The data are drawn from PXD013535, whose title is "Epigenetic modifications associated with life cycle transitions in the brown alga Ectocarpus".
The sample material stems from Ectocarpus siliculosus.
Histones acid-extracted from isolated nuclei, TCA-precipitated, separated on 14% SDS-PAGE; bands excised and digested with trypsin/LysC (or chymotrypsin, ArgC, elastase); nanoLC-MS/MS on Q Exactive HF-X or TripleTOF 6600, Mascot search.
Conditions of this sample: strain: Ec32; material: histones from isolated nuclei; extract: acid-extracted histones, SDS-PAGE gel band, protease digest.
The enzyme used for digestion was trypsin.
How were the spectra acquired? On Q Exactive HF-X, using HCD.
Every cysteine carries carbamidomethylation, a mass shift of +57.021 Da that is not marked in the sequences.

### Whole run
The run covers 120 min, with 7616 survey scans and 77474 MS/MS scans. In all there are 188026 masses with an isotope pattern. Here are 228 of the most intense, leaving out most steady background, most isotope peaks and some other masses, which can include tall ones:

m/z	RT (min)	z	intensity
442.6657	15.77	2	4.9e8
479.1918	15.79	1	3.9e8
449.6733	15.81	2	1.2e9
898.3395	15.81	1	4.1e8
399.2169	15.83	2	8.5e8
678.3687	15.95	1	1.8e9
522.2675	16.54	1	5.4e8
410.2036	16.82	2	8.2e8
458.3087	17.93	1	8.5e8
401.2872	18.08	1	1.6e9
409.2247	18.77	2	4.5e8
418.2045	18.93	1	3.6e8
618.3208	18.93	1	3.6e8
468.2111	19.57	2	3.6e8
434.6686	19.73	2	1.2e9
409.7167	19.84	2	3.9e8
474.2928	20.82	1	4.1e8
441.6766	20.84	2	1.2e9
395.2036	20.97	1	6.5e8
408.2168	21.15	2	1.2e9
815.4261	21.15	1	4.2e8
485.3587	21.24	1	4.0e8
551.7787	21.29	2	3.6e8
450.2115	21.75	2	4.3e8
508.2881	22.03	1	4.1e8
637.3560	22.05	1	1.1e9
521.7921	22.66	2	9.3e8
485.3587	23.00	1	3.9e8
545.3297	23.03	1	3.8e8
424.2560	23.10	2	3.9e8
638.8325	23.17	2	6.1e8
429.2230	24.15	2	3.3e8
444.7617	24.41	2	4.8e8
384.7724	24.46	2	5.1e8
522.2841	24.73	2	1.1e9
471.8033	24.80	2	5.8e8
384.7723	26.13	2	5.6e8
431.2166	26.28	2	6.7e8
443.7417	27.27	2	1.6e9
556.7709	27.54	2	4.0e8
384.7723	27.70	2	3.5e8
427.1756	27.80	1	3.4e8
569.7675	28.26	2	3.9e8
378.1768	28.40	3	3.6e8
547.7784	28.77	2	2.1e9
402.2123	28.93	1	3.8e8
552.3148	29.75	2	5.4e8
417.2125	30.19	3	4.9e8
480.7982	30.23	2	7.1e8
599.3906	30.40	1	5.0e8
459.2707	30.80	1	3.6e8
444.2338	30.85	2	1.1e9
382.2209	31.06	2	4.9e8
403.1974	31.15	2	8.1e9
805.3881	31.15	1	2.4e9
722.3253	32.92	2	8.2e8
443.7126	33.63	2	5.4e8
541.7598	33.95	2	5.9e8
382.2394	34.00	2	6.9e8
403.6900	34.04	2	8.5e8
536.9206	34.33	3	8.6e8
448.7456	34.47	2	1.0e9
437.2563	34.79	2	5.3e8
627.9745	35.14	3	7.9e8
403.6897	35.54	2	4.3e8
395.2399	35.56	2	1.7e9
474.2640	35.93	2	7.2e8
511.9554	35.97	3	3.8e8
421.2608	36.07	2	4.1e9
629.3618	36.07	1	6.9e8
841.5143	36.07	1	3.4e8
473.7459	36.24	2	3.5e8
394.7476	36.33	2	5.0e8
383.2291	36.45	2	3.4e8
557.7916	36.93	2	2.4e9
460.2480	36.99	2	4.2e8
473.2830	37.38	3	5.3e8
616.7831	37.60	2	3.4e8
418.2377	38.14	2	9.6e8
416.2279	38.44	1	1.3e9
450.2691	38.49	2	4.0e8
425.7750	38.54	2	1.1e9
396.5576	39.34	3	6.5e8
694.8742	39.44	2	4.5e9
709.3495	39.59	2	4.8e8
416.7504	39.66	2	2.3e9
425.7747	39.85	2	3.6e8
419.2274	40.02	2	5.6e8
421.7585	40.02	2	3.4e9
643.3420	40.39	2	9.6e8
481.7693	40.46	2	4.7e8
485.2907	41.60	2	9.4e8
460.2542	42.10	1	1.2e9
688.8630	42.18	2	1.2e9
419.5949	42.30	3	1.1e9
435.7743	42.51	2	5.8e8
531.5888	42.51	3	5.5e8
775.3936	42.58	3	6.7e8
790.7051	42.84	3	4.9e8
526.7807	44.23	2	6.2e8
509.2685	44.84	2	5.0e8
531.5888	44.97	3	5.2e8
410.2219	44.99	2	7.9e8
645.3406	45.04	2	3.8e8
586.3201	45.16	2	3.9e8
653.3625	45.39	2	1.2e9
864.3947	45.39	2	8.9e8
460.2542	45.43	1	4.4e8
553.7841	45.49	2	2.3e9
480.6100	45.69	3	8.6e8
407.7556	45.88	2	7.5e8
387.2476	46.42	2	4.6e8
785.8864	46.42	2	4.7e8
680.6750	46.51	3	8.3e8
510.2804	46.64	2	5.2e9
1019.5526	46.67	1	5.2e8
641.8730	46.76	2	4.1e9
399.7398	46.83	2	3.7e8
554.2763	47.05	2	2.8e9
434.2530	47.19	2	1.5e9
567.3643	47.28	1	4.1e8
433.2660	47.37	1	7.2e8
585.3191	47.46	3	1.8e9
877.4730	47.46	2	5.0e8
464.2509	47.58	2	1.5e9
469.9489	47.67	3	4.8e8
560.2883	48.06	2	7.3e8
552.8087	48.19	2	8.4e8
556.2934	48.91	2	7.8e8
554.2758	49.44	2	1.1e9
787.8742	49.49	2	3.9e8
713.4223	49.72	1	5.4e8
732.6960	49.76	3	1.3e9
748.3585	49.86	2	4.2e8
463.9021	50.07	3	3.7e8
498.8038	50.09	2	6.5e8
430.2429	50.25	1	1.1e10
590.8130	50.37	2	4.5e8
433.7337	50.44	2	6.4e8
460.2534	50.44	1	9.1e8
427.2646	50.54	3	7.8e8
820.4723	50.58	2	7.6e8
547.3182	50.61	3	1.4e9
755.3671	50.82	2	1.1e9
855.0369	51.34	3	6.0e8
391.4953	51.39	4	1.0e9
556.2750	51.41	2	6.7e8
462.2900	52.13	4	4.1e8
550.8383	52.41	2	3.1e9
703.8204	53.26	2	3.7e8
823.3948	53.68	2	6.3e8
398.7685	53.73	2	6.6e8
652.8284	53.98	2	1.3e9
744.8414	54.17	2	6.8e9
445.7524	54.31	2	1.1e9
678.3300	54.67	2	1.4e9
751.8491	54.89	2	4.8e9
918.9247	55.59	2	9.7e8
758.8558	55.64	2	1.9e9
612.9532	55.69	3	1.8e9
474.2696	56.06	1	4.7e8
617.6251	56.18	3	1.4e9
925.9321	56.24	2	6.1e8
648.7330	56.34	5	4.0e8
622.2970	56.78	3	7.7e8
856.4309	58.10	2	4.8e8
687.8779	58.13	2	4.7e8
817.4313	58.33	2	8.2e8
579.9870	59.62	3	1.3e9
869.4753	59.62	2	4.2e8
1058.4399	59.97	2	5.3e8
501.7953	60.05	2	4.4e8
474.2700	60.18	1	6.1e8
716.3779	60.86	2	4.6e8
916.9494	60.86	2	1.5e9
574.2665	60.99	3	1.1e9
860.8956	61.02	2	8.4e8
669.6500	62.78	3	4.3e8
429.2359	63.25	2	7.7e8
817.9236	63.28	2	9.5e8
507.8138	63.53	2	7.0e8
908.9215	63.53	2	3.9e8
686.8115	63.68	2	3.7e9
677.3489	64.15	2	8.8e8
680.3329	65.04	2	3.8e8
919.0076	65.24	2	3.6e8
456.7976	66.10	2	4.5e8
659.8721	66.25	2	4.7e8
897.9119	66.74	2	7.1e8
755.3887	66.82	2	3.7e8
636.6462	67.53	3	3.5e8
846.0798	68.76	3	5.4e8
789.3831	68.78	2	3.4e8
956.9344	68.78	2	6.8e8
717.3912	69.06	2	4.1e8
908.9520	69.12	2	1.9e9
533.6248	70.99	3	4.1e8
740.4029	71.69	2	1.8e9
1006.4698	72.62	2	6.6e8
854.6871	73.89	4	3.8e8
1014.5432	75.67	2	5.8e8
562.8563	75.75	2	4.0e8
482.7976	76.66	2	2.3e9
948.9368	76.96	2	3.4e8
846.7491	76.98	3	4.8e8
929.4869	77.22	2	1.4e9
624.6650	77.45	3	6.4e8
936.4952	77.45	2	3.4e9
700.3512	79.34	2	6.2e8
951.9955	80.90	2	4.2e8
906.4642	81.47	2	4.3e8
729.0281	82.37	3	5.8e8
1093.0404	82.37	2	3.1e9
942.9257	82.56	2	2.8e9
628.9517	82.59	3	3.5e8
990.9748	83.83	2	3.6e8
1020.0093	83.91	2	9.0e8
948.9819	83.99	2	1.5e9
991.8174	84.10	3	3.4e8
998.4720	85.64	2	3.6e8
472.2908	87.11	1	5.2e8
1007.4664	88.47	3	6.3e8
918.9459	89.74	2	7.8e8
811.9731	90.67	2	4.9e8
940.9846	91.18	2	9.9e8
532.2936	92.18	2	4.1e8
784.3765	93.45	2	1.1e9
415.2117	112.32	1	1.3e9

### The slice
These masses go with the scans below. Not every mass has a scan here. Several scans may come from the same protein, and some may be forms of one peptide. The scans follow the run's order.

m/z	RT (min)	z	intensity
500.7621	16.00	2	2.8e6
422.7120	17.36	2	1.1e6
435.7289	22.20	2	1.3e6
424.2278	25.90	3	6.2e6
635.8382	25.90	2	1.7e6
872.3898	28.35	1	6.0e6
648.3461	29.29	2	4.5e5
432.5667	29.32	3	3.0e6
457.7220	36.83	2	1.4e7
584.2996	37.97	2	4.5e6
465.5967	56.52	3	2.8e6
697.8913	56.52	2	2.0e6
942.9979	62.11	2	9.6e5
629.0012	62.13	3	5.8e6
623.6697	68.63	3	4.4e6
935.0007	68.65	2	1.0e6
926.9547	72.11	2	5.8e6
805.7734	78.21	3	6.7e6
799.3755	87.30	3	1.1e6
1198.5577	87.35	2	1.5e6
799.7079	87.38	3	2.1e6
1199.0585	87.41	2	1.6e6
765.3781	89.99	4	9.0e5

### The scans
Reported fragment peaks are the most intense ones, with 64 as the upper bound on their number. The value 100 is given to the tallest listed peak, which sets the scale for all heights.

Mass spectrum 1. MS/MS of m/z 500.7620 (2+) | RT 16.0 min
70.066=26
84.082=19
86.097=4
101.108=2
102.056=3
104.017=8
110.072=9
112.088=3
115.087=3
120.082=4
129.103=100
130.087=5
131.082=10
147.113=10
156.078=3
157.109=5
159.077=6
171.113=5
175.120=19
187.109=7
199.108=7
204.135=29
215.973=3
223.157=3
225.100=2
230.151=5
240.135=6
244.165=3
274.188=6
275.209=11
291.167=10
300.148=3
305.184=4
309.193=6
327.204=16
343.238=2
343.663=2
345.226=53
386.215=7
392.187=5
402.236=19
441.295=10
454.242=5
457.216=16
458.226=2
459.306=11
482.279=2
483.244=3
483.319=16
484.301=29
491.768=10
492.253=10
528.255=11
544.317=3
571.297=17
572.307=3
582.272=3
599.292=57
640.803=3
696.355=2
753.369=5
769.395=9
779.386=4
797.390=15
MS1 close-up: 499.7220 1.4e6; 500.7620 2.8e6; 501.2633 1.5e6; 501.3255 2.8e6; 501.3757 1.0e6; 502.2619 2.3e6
Marked peaks: P immonium at 70.066; K-NH3 immonium at 84.082; K immonium at 101.108; R-NH3 immonium at 112.088; y2-NH3 at 187.109; y2 at 204.135; int AAP at 240.135; b7++ at 300.148; y3 at 305.184; int PTK-H2O at 309.193; int PTK at 327.204; y4 at 402.236; b10-H2O++ at 454.242; b5 at 457.216; precursor-NH3++ at 492.253; b6 at 528.255; y6 at 544.317; a7 at 571.297; b7-NH3 at 582.272; b7 at 599.292; b8 at 696.355; y9-H2O at 769.395; b9-H2O at 779.386; b9 at 797.390
Suggested sequence: RGGADAAPTKG
Reliability: confident
Not ruled out: none

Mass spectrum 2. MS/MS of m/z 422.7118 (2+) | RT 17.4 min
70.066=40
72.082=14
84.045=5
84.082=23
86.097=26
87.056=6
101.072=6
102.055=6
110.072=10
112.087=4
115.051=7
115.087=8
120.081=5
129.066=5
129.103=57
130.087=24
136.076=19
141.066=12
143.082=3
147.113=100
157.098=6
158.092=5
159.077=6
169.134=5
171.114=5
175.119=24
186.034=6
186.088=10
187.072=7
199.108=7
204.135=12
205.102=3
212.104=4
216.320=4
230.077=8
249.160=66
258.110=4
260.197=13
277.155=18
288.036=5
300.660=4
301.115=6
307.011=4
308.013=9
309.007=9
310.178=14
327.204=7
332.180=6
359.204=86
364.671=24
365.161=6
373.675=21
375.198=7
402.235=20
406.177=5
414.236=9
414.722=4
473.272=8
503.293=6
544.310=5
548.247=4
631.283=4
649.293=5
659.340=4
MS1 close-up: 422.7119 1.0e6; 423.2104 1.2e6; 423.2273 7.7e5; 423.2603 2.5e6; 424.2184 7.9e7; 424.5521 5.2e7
Against scan 1, the neutral mass is about 156.10 Da lighter. The peaks in common include scan 1's y2, y4 and y6. Moved by the same mass: scan 1's b5 to 301.115 (b4 here).
Marked peaks: P immonium at 70.066; K-NH3 immonium at 84.082; a2 at 87.056; b2 at 115.051; a3 at 158.092; b3 at 186.088; y2 at 204.135; b4 at 301.115; y4 at 402.235; y5 at 473.272; y6 at 544.310; y7 at 659.340
Suggested sequence: GGADAAPTKG
Reliability: fairly confident
Not ruled out: none

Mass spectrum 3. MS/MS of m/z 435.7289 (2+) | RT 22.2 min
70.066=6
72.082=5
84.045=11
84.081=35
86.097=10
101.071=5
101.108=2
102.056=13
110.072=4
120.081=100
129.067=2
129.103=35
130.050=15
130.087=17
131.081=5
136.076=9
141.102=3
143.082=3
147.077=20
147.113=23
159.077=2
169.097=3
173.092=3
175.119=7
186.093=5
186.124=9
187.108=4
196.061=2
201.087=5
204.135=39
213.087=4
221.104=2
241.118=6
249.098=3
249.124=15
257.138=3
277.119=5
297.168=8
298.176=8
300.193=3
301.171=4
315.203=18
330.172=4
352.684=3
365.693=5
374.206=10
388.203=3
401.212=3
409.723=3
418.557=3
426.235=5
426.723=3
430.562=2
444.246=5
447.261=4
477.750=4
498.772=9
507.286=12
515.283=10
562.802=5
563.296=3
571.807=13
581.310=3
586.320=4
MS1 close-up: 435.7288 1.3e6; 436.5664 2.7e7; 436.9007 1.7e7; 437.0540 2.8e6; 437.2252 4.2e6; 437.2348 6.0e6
Marked peaks: V immonium at 72.082; E-H2O immonium at 84.045; K-NH3 immonium at 84.081; L/I immonium at 86.097; K immonium at 101.108; a1 at 102.056; H immonium at 110.072; y1-H2O at 129.103; y1-NH3 at 130.087; y1 at 147.113; b2-H2O at 249.098; y3-NH3 at 374.206; precursor-H2O++ at 426.723
Suggested sequence: EHNVMLK
Reliability: tentative
Not ruled out: none

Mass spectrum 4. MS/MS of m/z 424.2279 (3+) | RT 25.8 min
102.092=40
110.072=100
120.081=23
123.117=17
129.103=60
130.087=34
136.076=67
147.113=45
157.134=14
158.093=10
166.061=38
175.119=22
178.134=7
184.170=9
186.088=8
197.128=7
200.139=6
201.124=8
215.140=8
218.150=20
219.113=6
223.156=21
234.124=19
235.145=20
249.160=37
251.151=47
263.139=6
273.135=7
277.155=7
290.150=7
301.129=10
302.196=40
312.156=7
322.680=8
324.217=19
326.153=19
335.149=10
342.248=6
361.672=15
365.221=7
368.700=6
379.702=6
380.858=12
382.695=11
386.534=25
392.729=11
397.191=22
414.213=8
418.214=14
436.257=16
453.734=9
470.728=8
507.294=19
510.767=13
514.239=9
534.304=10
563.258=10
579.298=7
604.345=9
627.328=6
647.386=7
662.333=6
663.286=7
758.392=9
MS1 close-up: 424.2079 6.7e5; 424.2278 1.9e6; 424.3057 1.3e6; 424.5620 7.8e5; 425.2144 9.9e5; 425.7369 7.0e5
Marked peaks: H immonium at 110.072; F immonium at 120.081; y1-H2O at 129.103; y1-NH3 at 130.087; Y immonium at 136.076; y1 at 147.113; y2-H2O at 200.139; y2-NH3 at 201.124; y2 at 218.150; int AF at 219.113; a2 at 223.156; int YV-CO at 235.145; b2 at 251.151; int YV at 263.139; int HY-CO at 273.135; int AAF at 290.150; int HY at 301.129; y6++ at 322.680; y3 at 365.221; y7++ at 379.702; b6++ at 382.695; y10+++ at 386.534; b3 at 414.213; b7++ at 418.214; y4 at 436.257; b8++ at 453.734; y5 at 507.294; y9++ at 510.767; int HYVN at 514.239; y10++ at 579.298; b5 at 627.328; y7 at 758.392
Suggested sequence: IHYVNHAAFAK
Reliability: confident
Not ruled out: none

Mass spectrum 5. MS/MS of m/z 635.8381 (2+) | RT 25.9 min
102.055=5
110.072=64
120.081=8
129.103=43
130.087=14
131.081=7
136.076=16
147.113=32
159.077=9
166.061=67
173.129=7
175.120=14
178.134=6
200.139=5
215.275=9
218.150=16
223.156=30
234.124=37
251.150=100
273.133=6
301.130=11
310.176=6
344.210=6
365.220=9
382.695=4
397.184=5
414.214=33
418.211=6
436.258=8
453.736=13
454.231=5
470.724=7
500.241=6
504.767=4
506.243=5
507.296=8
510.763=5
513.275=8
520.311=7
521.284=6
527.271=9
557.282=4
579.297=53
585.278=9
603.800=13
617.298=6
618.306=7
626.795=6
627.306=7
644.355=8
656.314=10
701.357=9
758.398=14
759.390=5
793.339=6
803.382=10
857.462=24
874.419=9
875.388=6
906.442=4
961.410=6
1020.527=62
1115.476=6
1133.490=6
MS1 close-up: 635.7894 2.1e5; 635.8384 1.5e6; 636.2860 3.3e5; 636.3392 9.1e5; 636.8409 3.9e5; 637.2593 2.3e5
Same neutral mass as scan 4, in a different charge state and at about the same time. Shared peaks include scan 4's y1, y2, y3, y4, y5, y7, y9++ and y10++.
Marked peaks: H immonium at 110.072; F immonium at 120.081; y1-H2O at 129.103; y1-NH3 at 130.087; Y immonium at 136.076; y1 at 147.113; y2-H2O at 200.139; y2 at 218.150; a2 at 223.156; b2 at 251.150; int HY-CO at 273.133; int HY at 301.130; y3 at 365.220; b6++ at 382.695; b3 at 414.214; b7++ at 418.211; y4 at 436.258; b8++ at 453.736; y5 at 507.296; y9++ at 510.763; b4 at 513.275; b9++ at 527.271; y10++ at 579.297; y6 at 644.355; y7 at 758.398; y8 at 857.462; b8 at 906.442; y9 at 1020.527
Suggested sequence: IHYVNHAAFAK
Reliability: confident
Not ruled out: none

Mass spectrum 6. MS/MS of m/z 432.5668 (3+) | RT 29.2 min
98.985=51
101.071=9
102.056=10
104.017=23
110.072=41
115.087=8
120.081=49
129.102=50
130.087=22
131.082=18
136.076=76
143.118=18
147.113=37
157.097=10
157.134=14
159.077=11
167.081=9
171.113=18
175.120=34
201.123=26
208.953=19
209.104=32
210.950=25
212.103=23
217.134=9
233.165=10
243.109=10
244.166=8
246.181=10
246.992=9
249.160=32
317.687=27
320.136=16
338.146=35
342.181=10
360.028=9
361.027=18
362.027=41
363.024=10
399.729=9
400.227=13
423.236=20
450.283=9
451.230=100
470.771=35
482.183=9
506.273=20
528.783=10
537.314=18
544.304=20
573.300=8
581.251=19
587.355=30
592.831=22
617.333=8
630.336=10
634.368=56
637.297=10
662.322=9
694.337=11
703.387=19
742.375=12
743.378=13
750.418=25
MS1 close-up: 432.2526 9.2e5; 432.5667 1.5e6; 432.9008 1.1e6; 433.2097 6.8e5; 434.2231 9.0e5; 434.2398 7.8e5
Marked peaks: E immonium at 102.056; H immonium at 110.072; F immonium at 120.081; y1-H2O at 129.102; y1-NH3 at 130.087; y1 at 147.113; b2 at 209.104; y3-NH3++ at 217.134; y5++ at 317.687; b3-H2O at 320.136; b3 at 338.146; y7++ at 423.236; y3 at 450.283; b4 at 451.230; y8-H2O++ at 470.771; y4 at 537.314; y9++ at 544.304; y5 at 634.368; b6 at 662.322
Suggested sequence: HAELPNPSFRK
Reliability: confident
Not ruled out: none

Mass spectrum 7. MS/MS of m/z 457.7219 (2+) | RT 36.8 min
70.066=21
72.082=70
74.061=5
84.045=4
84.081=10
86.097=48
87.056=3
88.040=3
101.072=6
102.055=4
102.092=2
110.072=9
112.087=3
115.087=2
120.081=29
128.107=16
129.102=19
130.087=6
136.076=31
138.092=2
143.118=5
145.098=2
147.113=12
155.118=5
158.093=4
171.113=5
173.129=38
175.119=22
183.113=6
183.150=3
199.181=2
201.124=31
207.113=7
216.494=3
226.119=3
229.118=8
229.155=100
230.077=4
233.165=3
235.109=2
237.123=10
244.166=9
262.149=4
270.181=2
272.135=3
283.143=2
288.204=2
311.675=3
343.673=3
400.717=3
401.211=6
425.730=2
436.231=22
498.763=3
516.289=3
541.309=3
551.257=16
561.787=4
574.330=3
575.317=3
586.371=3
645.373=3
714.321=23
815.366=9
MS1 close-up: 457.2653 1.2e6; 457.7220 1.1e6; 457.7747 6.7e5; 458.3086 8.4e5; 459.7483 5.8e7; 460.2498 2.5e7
Marked peaks: V immonium at 72.082; T immonium at 74.061; N immonium at 87.056; D immonium at 88.040; R-NH3 immonium at 112.087; F immonium at 120.081; Y immonium at 136.076; y1-NH3 at 158.093; a2 at 173.129; y1 at 175.119; b2-H2O at 183.113; b2 at 201.124; y2-NH3 at 272.135; y3 at 436.231; y4 at 551.257; y5 at 714.321; y6 at 815.366
Suggested sequence: VTYDFNR
Reliability: confident
Not ruled out: none

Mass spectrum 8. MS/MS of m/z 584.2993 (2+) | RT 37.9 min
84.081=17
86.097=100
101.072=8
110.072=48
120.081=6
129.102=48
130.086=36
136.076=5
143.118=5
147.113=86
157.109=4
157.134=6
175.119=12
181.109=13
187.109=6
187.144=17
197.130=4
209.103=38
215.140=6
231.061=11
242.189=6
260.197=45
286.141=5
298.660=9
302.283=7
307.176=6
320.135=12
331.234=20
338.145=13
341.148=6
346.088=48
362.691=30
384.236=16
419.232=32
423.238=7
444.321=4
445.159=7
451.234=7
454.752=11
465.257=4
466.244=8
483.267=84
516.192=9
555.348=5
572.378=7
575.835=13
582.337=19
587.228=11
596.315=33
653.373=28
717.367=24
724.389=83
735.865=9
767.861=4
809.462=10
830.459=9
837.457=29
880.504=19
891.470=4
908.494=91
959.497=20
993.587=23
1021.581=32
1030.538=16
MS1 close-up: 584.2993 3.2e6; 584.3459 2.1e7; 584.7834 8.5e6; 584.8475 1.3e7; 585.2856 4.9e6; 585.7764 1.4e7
Relative to scan 6, the neutral mass is about 128.09 Da lighter. The peaks in common include scan 6's b2, b3 and b4.
Marked peaks: L/I immonium at 86.097; H immonium at 110.072; F immonium at 120.081; y1-H2O at 157.109; y1 at 175.119; a2 at 181.109; b2 at 209.103; b3-H2O at 320.135; b3 at 338.145; a4 at 423.238; b4 at 451.234; y6 at 717.367; y7 at 830.459; y8 at 959.497; y9 at 1030.538
Suggested sequence: HAELPNPSFR
Reliability: fairly confident
Not ruled out: none
Another precursor seems to contribute: RLNPDQLAIK, 2+, precursor 584.35. Ions: y1 at 147.113; y2 at 260.197; y3 at 331.234; b3 at 384.236; y4 at 444.321; y5 at 572.378; b5 at 596.315; b7 at 837.457; b8 at 908.494; b9 at 1021.581

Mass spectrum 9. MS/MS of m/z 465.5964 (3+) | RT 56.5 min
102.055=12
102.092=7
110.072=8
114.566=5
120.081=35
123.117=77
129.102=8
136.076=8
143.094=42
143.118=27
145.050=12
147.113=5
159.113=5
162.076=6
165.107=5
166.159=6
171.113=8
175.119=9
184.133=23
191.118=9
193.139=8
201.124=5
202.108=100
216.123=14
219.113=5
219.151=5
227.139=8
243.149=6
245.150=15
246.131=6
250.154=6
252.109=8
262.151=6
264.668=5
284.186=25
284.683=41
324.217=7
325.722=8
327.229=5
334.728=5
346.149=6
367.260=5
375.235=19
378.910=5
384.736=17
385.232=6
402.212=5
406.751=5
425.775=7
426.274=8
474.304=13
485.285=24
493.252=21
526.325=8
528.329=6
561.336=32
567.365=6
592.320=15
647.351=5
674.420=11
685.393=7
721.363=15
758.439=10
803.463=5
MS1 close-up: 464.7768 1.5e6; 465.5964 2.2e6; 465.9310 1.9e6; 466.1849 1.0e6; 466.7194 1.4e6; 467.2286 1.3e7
Marked peaks: E immonium at 102.055; H immonium at 110.072; y1 at 175.119; b2 at 252.109; y2 at 262.151; y3 at 375.235; y4 at 474.304; b5 at 493.252; y5 at 561.336; b6 at 592.320; y6 at 674.420; b7 at 721.363; y7 at 803.463
Suggested sequence: HNLGAVELSVLSR
Reliability: confident
Not ruled out: none

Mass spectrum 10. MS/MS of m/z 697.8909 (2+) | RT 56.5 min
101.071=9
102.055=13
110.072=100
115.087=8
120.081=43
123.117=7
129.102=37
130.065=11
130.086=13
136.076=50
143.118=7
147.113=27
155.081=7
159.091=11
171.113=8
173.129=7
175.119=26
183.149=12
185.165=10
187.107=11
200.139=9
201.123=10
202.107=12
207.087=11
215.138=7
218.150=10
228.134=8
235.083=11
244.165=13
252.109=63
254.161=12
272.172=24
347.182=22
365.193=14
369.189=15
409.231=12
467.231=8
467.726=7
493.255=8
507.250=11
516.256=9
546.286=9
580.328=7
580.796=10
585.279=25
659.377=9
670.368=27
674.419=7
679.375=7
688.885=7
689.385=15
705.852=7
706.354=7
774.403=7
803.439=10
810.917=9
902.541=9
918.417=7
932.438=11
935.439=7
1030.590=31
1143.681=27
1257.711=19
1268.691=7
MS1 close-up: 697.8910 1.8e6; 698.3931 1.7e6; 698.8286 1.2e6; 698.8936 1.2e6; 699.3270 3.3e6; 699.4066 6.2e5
The same neutral mass as scan 9, in a different charge state and at about the same time. The peaks in common include that scan's b2, b5, y1 and y6.
Marked peaks: E immonium at 102.055; H immonium at 110.072; y1 at 175.119; int GAV at 228.134; b2-NH3 at 235.083; b2 at 252.109; b3-H2O at 347.182; b3 at 365.193; b5 at 493.255; y6 at 674.419; precursor-H2O++ at 688.885; precursor-NH3++ at 689.385; y8 at 902.541; y10 at 1030.590; y11 at 1143.681; y12 at 1257.711
Suggested sequence: HNLGAVELSVLSR
Reliability: confident
Not ruled out: none

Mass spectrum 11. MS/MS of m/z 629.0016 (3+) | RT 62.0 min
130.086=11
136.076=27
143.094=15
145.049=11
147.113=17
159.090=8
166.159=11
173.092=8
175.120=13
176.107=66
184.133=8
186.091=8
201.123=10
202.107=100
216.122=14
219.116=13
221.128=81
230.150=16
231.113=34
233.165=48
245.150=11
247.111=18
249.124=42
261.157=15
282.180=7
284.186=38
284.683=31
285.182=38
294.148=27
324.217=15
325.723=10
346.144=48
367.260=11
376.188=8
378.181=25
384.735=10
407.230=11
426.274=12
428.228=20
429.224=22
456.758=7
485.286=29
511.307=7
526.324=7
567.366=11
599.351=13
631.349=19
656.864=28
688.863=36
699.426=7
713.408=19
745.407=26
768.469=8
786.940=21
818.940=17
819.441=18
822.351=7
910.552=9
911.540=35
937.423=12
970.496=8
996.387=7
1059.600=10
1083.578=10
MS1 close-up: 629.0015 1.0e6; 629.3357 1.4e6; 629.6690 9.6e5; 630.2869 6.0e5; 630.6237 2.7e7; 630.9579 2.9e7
Marked peaks: y1-NH3 at 130.086; y1 at 147.113; a2 at 221.128; y2-CH4SO at 230.150; b2-H2O at 231.113; b2 at 249.124; y2 at 294.148; int FLD at 376.188; b3-H2O at 378.181; y3 at 407.230; y12-CH4SO++ at 599.351; y12++ at 631.349; y13-CH4SO++ at 656.864; y13++ at 688.863; y14-CH4SO++ at 713.408; y14++ at 745.407; y15-CH4SO++ at 786.940; y15++ at 818.940; y15++ 13C at 819.441; y10 at 1059.600
Suggested sequence: FTFLDTTGSGRPVVIM(ox)K
Reliability: confident
Not ruled out: none

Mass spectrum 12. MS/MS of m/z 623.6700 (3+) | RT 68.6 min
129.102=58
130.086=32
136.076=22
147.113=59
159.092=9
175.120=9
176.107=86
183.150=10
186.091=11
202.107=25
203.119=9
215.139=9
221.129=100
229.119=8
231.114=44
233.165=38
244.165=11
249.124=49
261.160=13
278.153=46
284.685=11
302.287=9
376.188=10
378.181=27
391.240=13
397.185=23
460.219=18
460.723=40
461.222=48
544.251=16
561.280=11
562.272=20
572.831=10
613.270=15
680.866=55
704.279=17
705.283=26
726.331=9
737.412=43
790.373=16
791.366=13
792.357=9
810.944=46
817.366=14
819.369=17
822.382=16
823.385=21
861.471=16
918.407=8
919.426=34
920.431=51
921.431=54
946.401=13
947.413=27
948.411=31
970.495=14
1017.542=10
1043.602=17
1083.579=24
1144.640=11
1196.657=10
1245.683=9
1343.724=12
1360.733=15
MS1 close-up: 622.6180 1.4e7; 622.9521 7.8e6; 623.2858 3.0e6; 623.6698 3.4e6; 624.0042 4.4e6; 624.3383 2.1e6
Against scan 11, this peptide measures about 15.99 Da lighter. The peaks in common include scan 11's b2 and y1. Shifted by that mass, divided by the ion's charge: that scan's y2 to 278.153, y3 to 391.240, y10 to 1043.602, y13++ to 680.866, y14++ to 737.412.
Marked peaks: y1-H2O at 129.102; y1-NH3 at 130.086; y1 at 147.113; a2 at 221.129; b2-H2O at 231.114; b2 at 249.124; y2 at 278.153; int FLD at 376.188; b3-H2O at 378.181; y3 at 391.240; y11++ at 572.831; y13++ at 680.866; y14++ at 737.412; y15++ at 810.944; y16++ at 861.471; y10 at 1043.602; y11 at 1144.640; y12 at 1245.683; y13-NH3 at 1343.724; y13 at 1360.733
Suggested sequence: FTFLDTTGSGRPVVIMK
Reliability: confident
Not ruled out: none

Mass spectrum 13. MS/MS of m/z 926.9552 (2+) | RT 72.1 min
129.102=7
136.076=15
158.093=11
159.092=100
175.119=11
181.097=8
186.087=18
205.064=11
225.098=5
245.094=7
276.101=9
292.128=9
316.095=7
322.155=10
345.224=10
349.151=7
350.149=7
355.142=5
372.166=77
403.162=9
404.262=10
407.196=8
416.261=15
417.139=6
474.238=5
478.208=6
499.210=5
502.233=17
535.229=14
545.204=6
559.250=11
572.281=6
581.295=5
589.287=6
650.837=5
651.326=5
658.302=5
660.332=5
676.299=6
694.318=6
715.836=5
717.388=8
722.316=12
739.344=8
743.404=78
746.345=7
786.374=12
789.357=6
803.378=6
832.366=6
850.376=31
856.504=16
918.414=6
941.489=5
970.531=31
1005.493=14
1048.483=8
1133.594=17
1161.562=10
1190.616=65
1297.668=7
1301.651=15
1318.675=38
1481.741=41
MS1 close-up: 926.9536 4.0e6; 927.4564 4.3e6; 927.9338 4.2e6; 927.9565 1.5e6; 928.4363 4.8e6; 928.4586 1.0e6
Marked peaks: Y immonium at 136.076; a2 at 158.093; W immonium at 159.092; y1 at 175.119; b2 at 186.087; int YQ at 292.128; int WY-CO at 322.155; y3 at 345.224; int YQG at 349.151; int WY at 350.149; b3-NH3 at 355.142; b3 at 372.166; y4 at 416.261; int WYQ at 478.208; b4 at 535.229; y12-H2O++ at 650.837; y12-NH3++ at 651.326; y7 at 743.404; y9 at 970.531; y10 at 1133.594; y11 at 1190.616; y12-NH3 at 1301.651; y12 at 1318.675; y13 at 1481.741
Suggested sequence: NAWYQGYNLPTEAGLR
Reliability: confident
Not ruled out: none

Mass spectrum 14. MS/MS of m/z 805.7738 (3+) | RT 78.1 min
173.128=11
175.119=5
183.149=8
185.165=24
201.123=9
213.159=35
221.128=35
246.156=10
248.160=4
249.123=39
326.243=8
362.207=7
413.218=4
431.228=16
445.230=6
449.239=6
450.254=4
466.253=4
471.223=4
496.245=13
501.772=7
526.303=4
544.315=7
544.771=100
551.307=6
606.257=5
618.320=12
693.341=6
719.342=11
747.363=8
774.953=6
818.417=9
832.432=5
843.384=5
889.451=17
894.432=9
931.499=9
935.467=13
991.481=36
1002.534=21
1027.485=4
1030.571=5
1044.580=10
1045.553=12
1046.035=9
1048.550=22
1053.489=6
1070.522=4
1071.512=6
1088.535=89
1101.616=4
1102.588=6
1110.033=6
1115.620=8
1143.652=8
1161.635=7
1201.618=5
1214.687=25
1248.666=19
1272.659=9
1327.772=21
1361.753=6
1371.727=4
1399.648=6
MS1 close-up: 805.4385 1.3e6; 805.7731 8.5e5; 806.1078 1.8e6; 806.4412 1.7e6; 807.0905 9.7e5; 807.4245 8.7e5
Marked peaks: y1 at 175.119; a2 at 185.165; b2 at 213.159; y2 at 246.156; b3 at 326.243; b9++ at 466.253; int PPFE at 471.223; y9++ at 496.245; y10++ at 544.771; y6 at 618.320; y7 at 747.363; y8 at 894.432; b9 at 931.499; y9 at 991.481; b10 at 1044.580; y10-H2O at 1070.522; y10-NH3 at 1071.512; y10 at 1088.535; b11 at 1143.652; y11 at 1201.618; b12 at 1214.687; y12 at 1272.659; b13 at 1327.772; y13 at 1371.727
Suggested sequence: VILPEGAHNIVALPPFEGVSEAR
Reliability: confident
Not ruled out: none

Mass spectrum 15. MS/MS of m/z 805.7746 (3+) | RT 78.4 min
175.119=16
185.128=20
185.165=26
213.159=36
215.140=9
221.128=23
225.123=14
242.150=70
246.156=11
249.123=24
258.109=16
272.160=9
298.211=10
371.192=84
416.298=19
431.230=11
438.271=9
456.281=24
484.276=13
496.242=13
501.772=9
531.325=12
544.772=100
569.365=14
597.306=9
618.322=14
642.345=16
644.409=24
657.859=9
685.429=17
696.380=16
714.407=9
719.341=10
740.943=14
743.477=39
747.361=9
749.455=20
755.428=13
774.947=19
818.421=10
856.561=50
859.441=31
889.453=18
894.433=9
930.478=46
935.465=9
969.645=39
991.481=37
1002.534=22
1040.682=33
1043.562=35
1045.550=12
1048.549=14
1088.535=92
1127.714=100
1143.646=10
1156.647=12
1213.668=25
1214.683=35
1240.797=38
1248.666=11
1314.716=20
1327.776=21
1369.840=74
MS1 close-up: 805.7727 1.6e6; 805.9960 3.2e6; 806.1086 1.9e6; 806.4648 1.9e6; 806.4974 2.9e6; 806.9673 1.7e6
Same precursor as scan 14 and at about the same time. The peaks in common include that scan's y2, y6, y7, y8, y9, y9++, y10 and y10++.
Marked peaks: y1 at 175.119; a2 at 185.165; b2 at 213.159; y2 at 246.156; int EGA at 258.109; y9++ at 496.242; y10++ at 544.772; y6 at 618.322; y7 at 747.361; y16-H2O++ at 859.441; y8 at 894.433; y9 at 991.481; y20++ at 1045.550; y10 at 1088.535; b11 at 1143.646; b12 at 1214.683; b13 at 1327.776
Suggested sequence: VILPEGAHNIVALPPFEGVSEAR
Reliability: confident
Not ruled out: none
Another precursor seems to contribute: IQEISALLVIDKLR, 2+, precursor 806.00. Ions: b2 at 242.150; b3 at 371.192; y3 at 416.298; b4 at 484.276; y4 at 531.325; b6 at 642.345; y5 at 644.409; y6 at 743.477; b7 at 755.428; y7 at 856.561; y8 at 969.645; y9 at 1040.682; y10 at 1127.714; y11 at 1240.797; y12 at 1369.840

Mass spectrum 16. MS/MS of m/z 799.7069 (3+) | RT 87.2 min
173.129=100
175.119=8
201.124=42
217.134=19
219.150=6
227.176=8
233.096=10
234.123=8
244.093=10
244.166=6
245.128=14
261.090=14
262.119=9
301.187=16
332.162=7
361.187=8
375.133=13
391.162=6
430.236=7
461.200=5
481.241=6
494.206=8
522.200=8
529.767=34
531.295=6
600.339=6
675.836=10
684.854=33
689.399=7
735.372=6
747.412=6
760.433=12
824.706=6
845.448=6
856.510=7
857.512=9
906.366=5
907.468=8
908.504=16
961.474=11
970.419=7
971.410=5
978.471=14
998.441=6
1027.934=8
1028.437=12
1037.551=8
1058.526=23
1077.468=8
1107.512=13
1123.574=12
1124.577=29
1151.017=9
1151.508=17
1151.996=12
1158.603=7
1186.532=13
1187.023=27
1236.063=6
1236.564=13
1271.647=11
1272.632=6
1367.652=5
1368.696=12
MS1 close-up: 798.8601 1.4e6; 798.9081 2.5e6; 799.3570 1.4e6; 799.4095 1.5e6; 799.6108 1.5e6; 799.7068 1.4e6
Marked peaks: y1 at 175.119; y9++ at 481.241; y10++ at 529.767; y9 at 961.474; y10 at 1058.526; y12 at 1272.632
Suggested sequence: SDQVTYGPFEDVPPFADGGELR selected as M+1
Reliability: tentative
Not ruled out: none

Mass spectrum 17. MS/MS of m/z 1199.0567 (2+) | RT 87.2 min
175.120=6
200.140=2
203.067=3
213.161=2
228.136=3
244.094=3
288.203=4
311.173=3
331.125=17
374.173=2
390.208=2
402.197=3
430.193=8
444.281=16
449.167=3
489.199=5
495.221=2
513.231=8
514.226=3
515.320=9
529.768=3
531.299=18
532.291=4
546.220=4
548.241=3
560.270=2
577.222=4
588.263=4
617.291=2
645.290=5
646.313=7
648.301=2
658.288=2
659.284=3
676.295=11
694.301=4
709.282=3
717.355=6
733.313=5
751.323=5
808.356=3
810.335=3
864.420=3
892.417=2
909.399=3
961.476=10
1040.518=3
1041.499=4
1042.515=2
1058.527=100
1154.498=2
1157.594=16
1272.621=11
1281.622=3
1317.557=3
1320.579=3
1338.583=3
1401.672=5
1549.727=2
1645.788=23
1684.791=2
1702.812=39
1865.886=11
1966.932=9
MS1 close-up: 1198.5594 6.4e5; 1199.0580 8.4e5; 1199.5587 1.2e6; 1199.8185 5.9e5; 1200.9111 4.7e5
Marked peaks: y1 at 175.120; int QV-CO at 200.140; b2 at 203.067; int QV at 228.136; int DQ at 244.094; y2 at 288.203; b3 at 331.125; int PFE at 374.173; a4 at 402.197; b4 at 430.193; int PFED at 489.199; b5-H2O at 513.231; int PFEDV at 588.263; y6 at 646.313; b6-H2O at 676.295; b6 at 694.301; y7 at 717.355; b7-H2O at 733.313; b7 at 751.323; y8 at 864.420; y9 at 961.476; y10-H2O at 1040.518; y10-NH3 at 1041.499; y10 at 1058.527; y11 at 1157.594; y12 at 1272.621; b12-H2O at 1320.579; b12 at 1338.583; y13 at 1401.672; y15 at 1645.788; y16-H2O at 1684.791; y16 at 1702.812; y17 at 1865.886; y18 at 1966.932
Suggested sequence: SDQVTYGPFEDVPPFADGGELR selected as M+1
Reliability: confident
Not ruled out: none

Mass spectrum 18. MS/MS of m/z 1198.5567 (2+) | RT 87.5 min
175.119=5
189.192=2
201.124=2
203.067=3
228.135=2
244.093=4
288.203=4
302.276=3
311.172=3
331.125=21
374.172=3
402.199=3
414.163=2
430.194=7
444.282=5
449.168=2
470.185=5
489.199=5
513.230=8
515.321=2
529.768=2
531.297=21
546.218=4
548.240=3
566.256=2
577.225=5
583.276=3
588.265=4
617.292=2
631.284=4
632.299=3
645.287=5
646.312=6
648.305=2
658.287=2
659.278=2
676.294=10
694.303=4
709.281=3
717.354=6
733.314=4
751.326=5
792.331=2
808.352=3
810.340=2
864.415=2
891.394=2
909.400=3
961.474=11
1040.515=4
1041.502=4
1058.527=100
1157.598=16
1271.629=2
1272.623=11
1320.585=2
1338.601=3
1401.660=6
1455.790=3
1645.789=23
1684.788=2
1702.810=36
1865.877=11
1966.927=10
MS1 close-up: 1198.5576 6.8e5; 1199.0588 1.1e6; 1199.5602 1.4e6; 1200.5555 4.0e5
Marked peaks: y1 at 175.119; int VT at 201.124; b2 at 203.067; int QV at 228.135; int DQ at 244.093; y2 at 288.203; b3 at 331.125; int PFE at 374.172; a4 at 402.199; b4 at 430.194; int PFED at 489.199; b5-H2O at 513.230; int PFEDV at 588.265; y6 at 646.312; b6-H2O at 676.294; b6 at 694.303; y7 at 717.354; b7-H2O at 733.314; b7 at 751.326; y8 at 864.415; y9 at 961.474; y10-H2O at 1040.515; y10-NH3 at 1041.502; y10 at 1058.527; y11 at 1157.598; y12 at 1272.623; b12-H2O at 1320.585; y13 at 1401.660; y15 at 1645.789; y16-H2O at 1684.788; y16 at 1702.810; y17 at 1865.877; y18 at 1966.927
Suggested sequence: SDQVTYGPFEDVPPFADGGELR
Reliability: confident
Not ruled out: none

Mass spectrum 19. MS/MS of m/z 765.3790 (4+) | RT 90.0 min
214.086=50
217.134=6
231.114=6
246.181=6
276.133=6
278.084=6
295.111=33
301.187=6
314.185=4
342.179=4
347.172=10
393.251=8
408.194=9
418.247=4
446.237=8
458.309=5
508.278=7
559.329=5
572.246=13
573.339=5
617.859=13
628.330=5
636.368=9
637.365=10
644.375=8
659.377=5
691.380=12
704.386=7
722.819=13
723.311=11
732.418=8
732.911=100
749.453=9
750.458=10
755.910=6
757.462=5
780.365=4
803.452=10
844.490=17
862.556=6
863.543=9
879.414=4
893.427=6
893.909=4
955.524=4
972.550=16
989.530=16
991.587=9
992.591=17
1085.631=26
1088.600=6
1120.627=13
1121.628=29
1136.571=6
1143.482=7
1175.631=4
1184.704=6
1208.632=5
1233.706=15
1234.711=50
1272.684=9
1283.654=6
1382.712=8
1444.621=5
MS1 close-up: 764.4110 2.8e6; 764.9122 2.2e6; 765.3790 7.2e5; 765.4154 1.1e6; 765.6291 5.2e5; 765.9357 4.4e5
Marked peaks: y2 at 246.181; b10++ at 572.246; y11-NH3++ at 628.330; y6 at 704.386; b13++ at 722.819; y7 at 803.452; y8 at 989.530; y9 at 1088.600; b10 at 1143.482; y10 at 1175.631; y11 at 1272.684; b13 at 1444.621
Suggested sequence: HSGSHFTLEM(ox)PFGPPFPSVWVEDLTVK selected as M+1
Reliability: leaning
Not ruled out: HSGSH(ox)FTLEMPFGPPFPSVWVEDLTVK selected as M+1 (doubtful); H(ox)SGSHFTLEMPFGPPFPSVWVEDLTVK selected as M+1 (doubtful)
Positional isomers that this scan does not fully resolve.

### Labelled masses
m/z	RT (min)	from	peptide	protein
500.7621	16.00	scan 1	RGGADAAPTKG	RPN1
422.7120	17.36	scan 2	GGADAAPTKG	RPN1
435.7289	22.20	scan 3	EHNVMLK (only a guess)	RPN1, if the peptide is right
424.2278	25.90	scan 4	IHYVNHAAFAK	RPN1
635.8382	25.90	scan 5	IHYVNHAAFAK	RPN1
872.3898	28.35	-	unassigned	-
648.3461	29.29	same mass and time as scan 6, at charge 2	HAELPNPSFRK	RPN1
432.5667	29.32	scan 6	HAELPNPSFRK	RPN1
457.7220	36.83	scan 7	VTYDFNR	RPN1
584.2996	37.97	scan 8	HAELPNPSFR	RPN1
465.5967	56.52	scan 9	HNLGAVELSVLSR	RPN1
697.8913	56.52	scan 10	HNLGAVELSVLSR	RPN1
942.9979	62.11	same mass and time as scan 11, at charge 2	FTFLDTTGSGRPVVIM(ox)K	RPN1
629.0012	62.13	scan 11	FTFLDTTGSGRPVVIM(ox)K	RPN1
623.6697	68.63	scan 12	FTFLDTTGSGRPVVIMK	RPN1
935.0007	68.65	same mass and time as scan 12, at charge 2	FTFLDTTGSGRPVVIMK	RPN1
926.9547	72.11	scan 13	NAWYQGYNLPTEAGLR	RPN1
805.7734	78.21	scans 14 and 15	VILPEGAHNIVALPPFEGVSEAR	RPN1
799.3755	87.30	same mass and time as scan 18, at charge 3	SDQVTYGPFEDVPPFADGGELR	RPN1
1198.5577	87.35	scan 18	SDQVTYGPFEDVPPFADGGELR	RPN1
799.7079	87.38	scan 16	SDQVTYGPFEDVPPFADGGELR selected as M+1 (uncertain)	RPN1, if the peptide is right
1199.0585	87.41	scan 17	SDQVTYGPFEDVPPFADGGELR selected as M+1	RPN1
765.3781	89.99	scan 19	HSGSHFTLEM(ox)PFGPPFPSVWVEDLTVK selected as M+1 (site uncertain)	RPN1

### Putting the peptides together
- Scans 1, 2, 4, 5, 6, 7, 8, 9, 10, 11, 12, 13, 14, 15, 17, 18 and 19: 12 peptides of Dolichyl-diphosphooligosaccharide--protein glycosyltransferase subunit 1 (RPN1, D7FKM8). These scans cover residues 186-218, 263-273, 301-313, 322-387, 391-407, 421-427 and 460-470 of its 470 residues. Scans 3 and 16 may belong here too.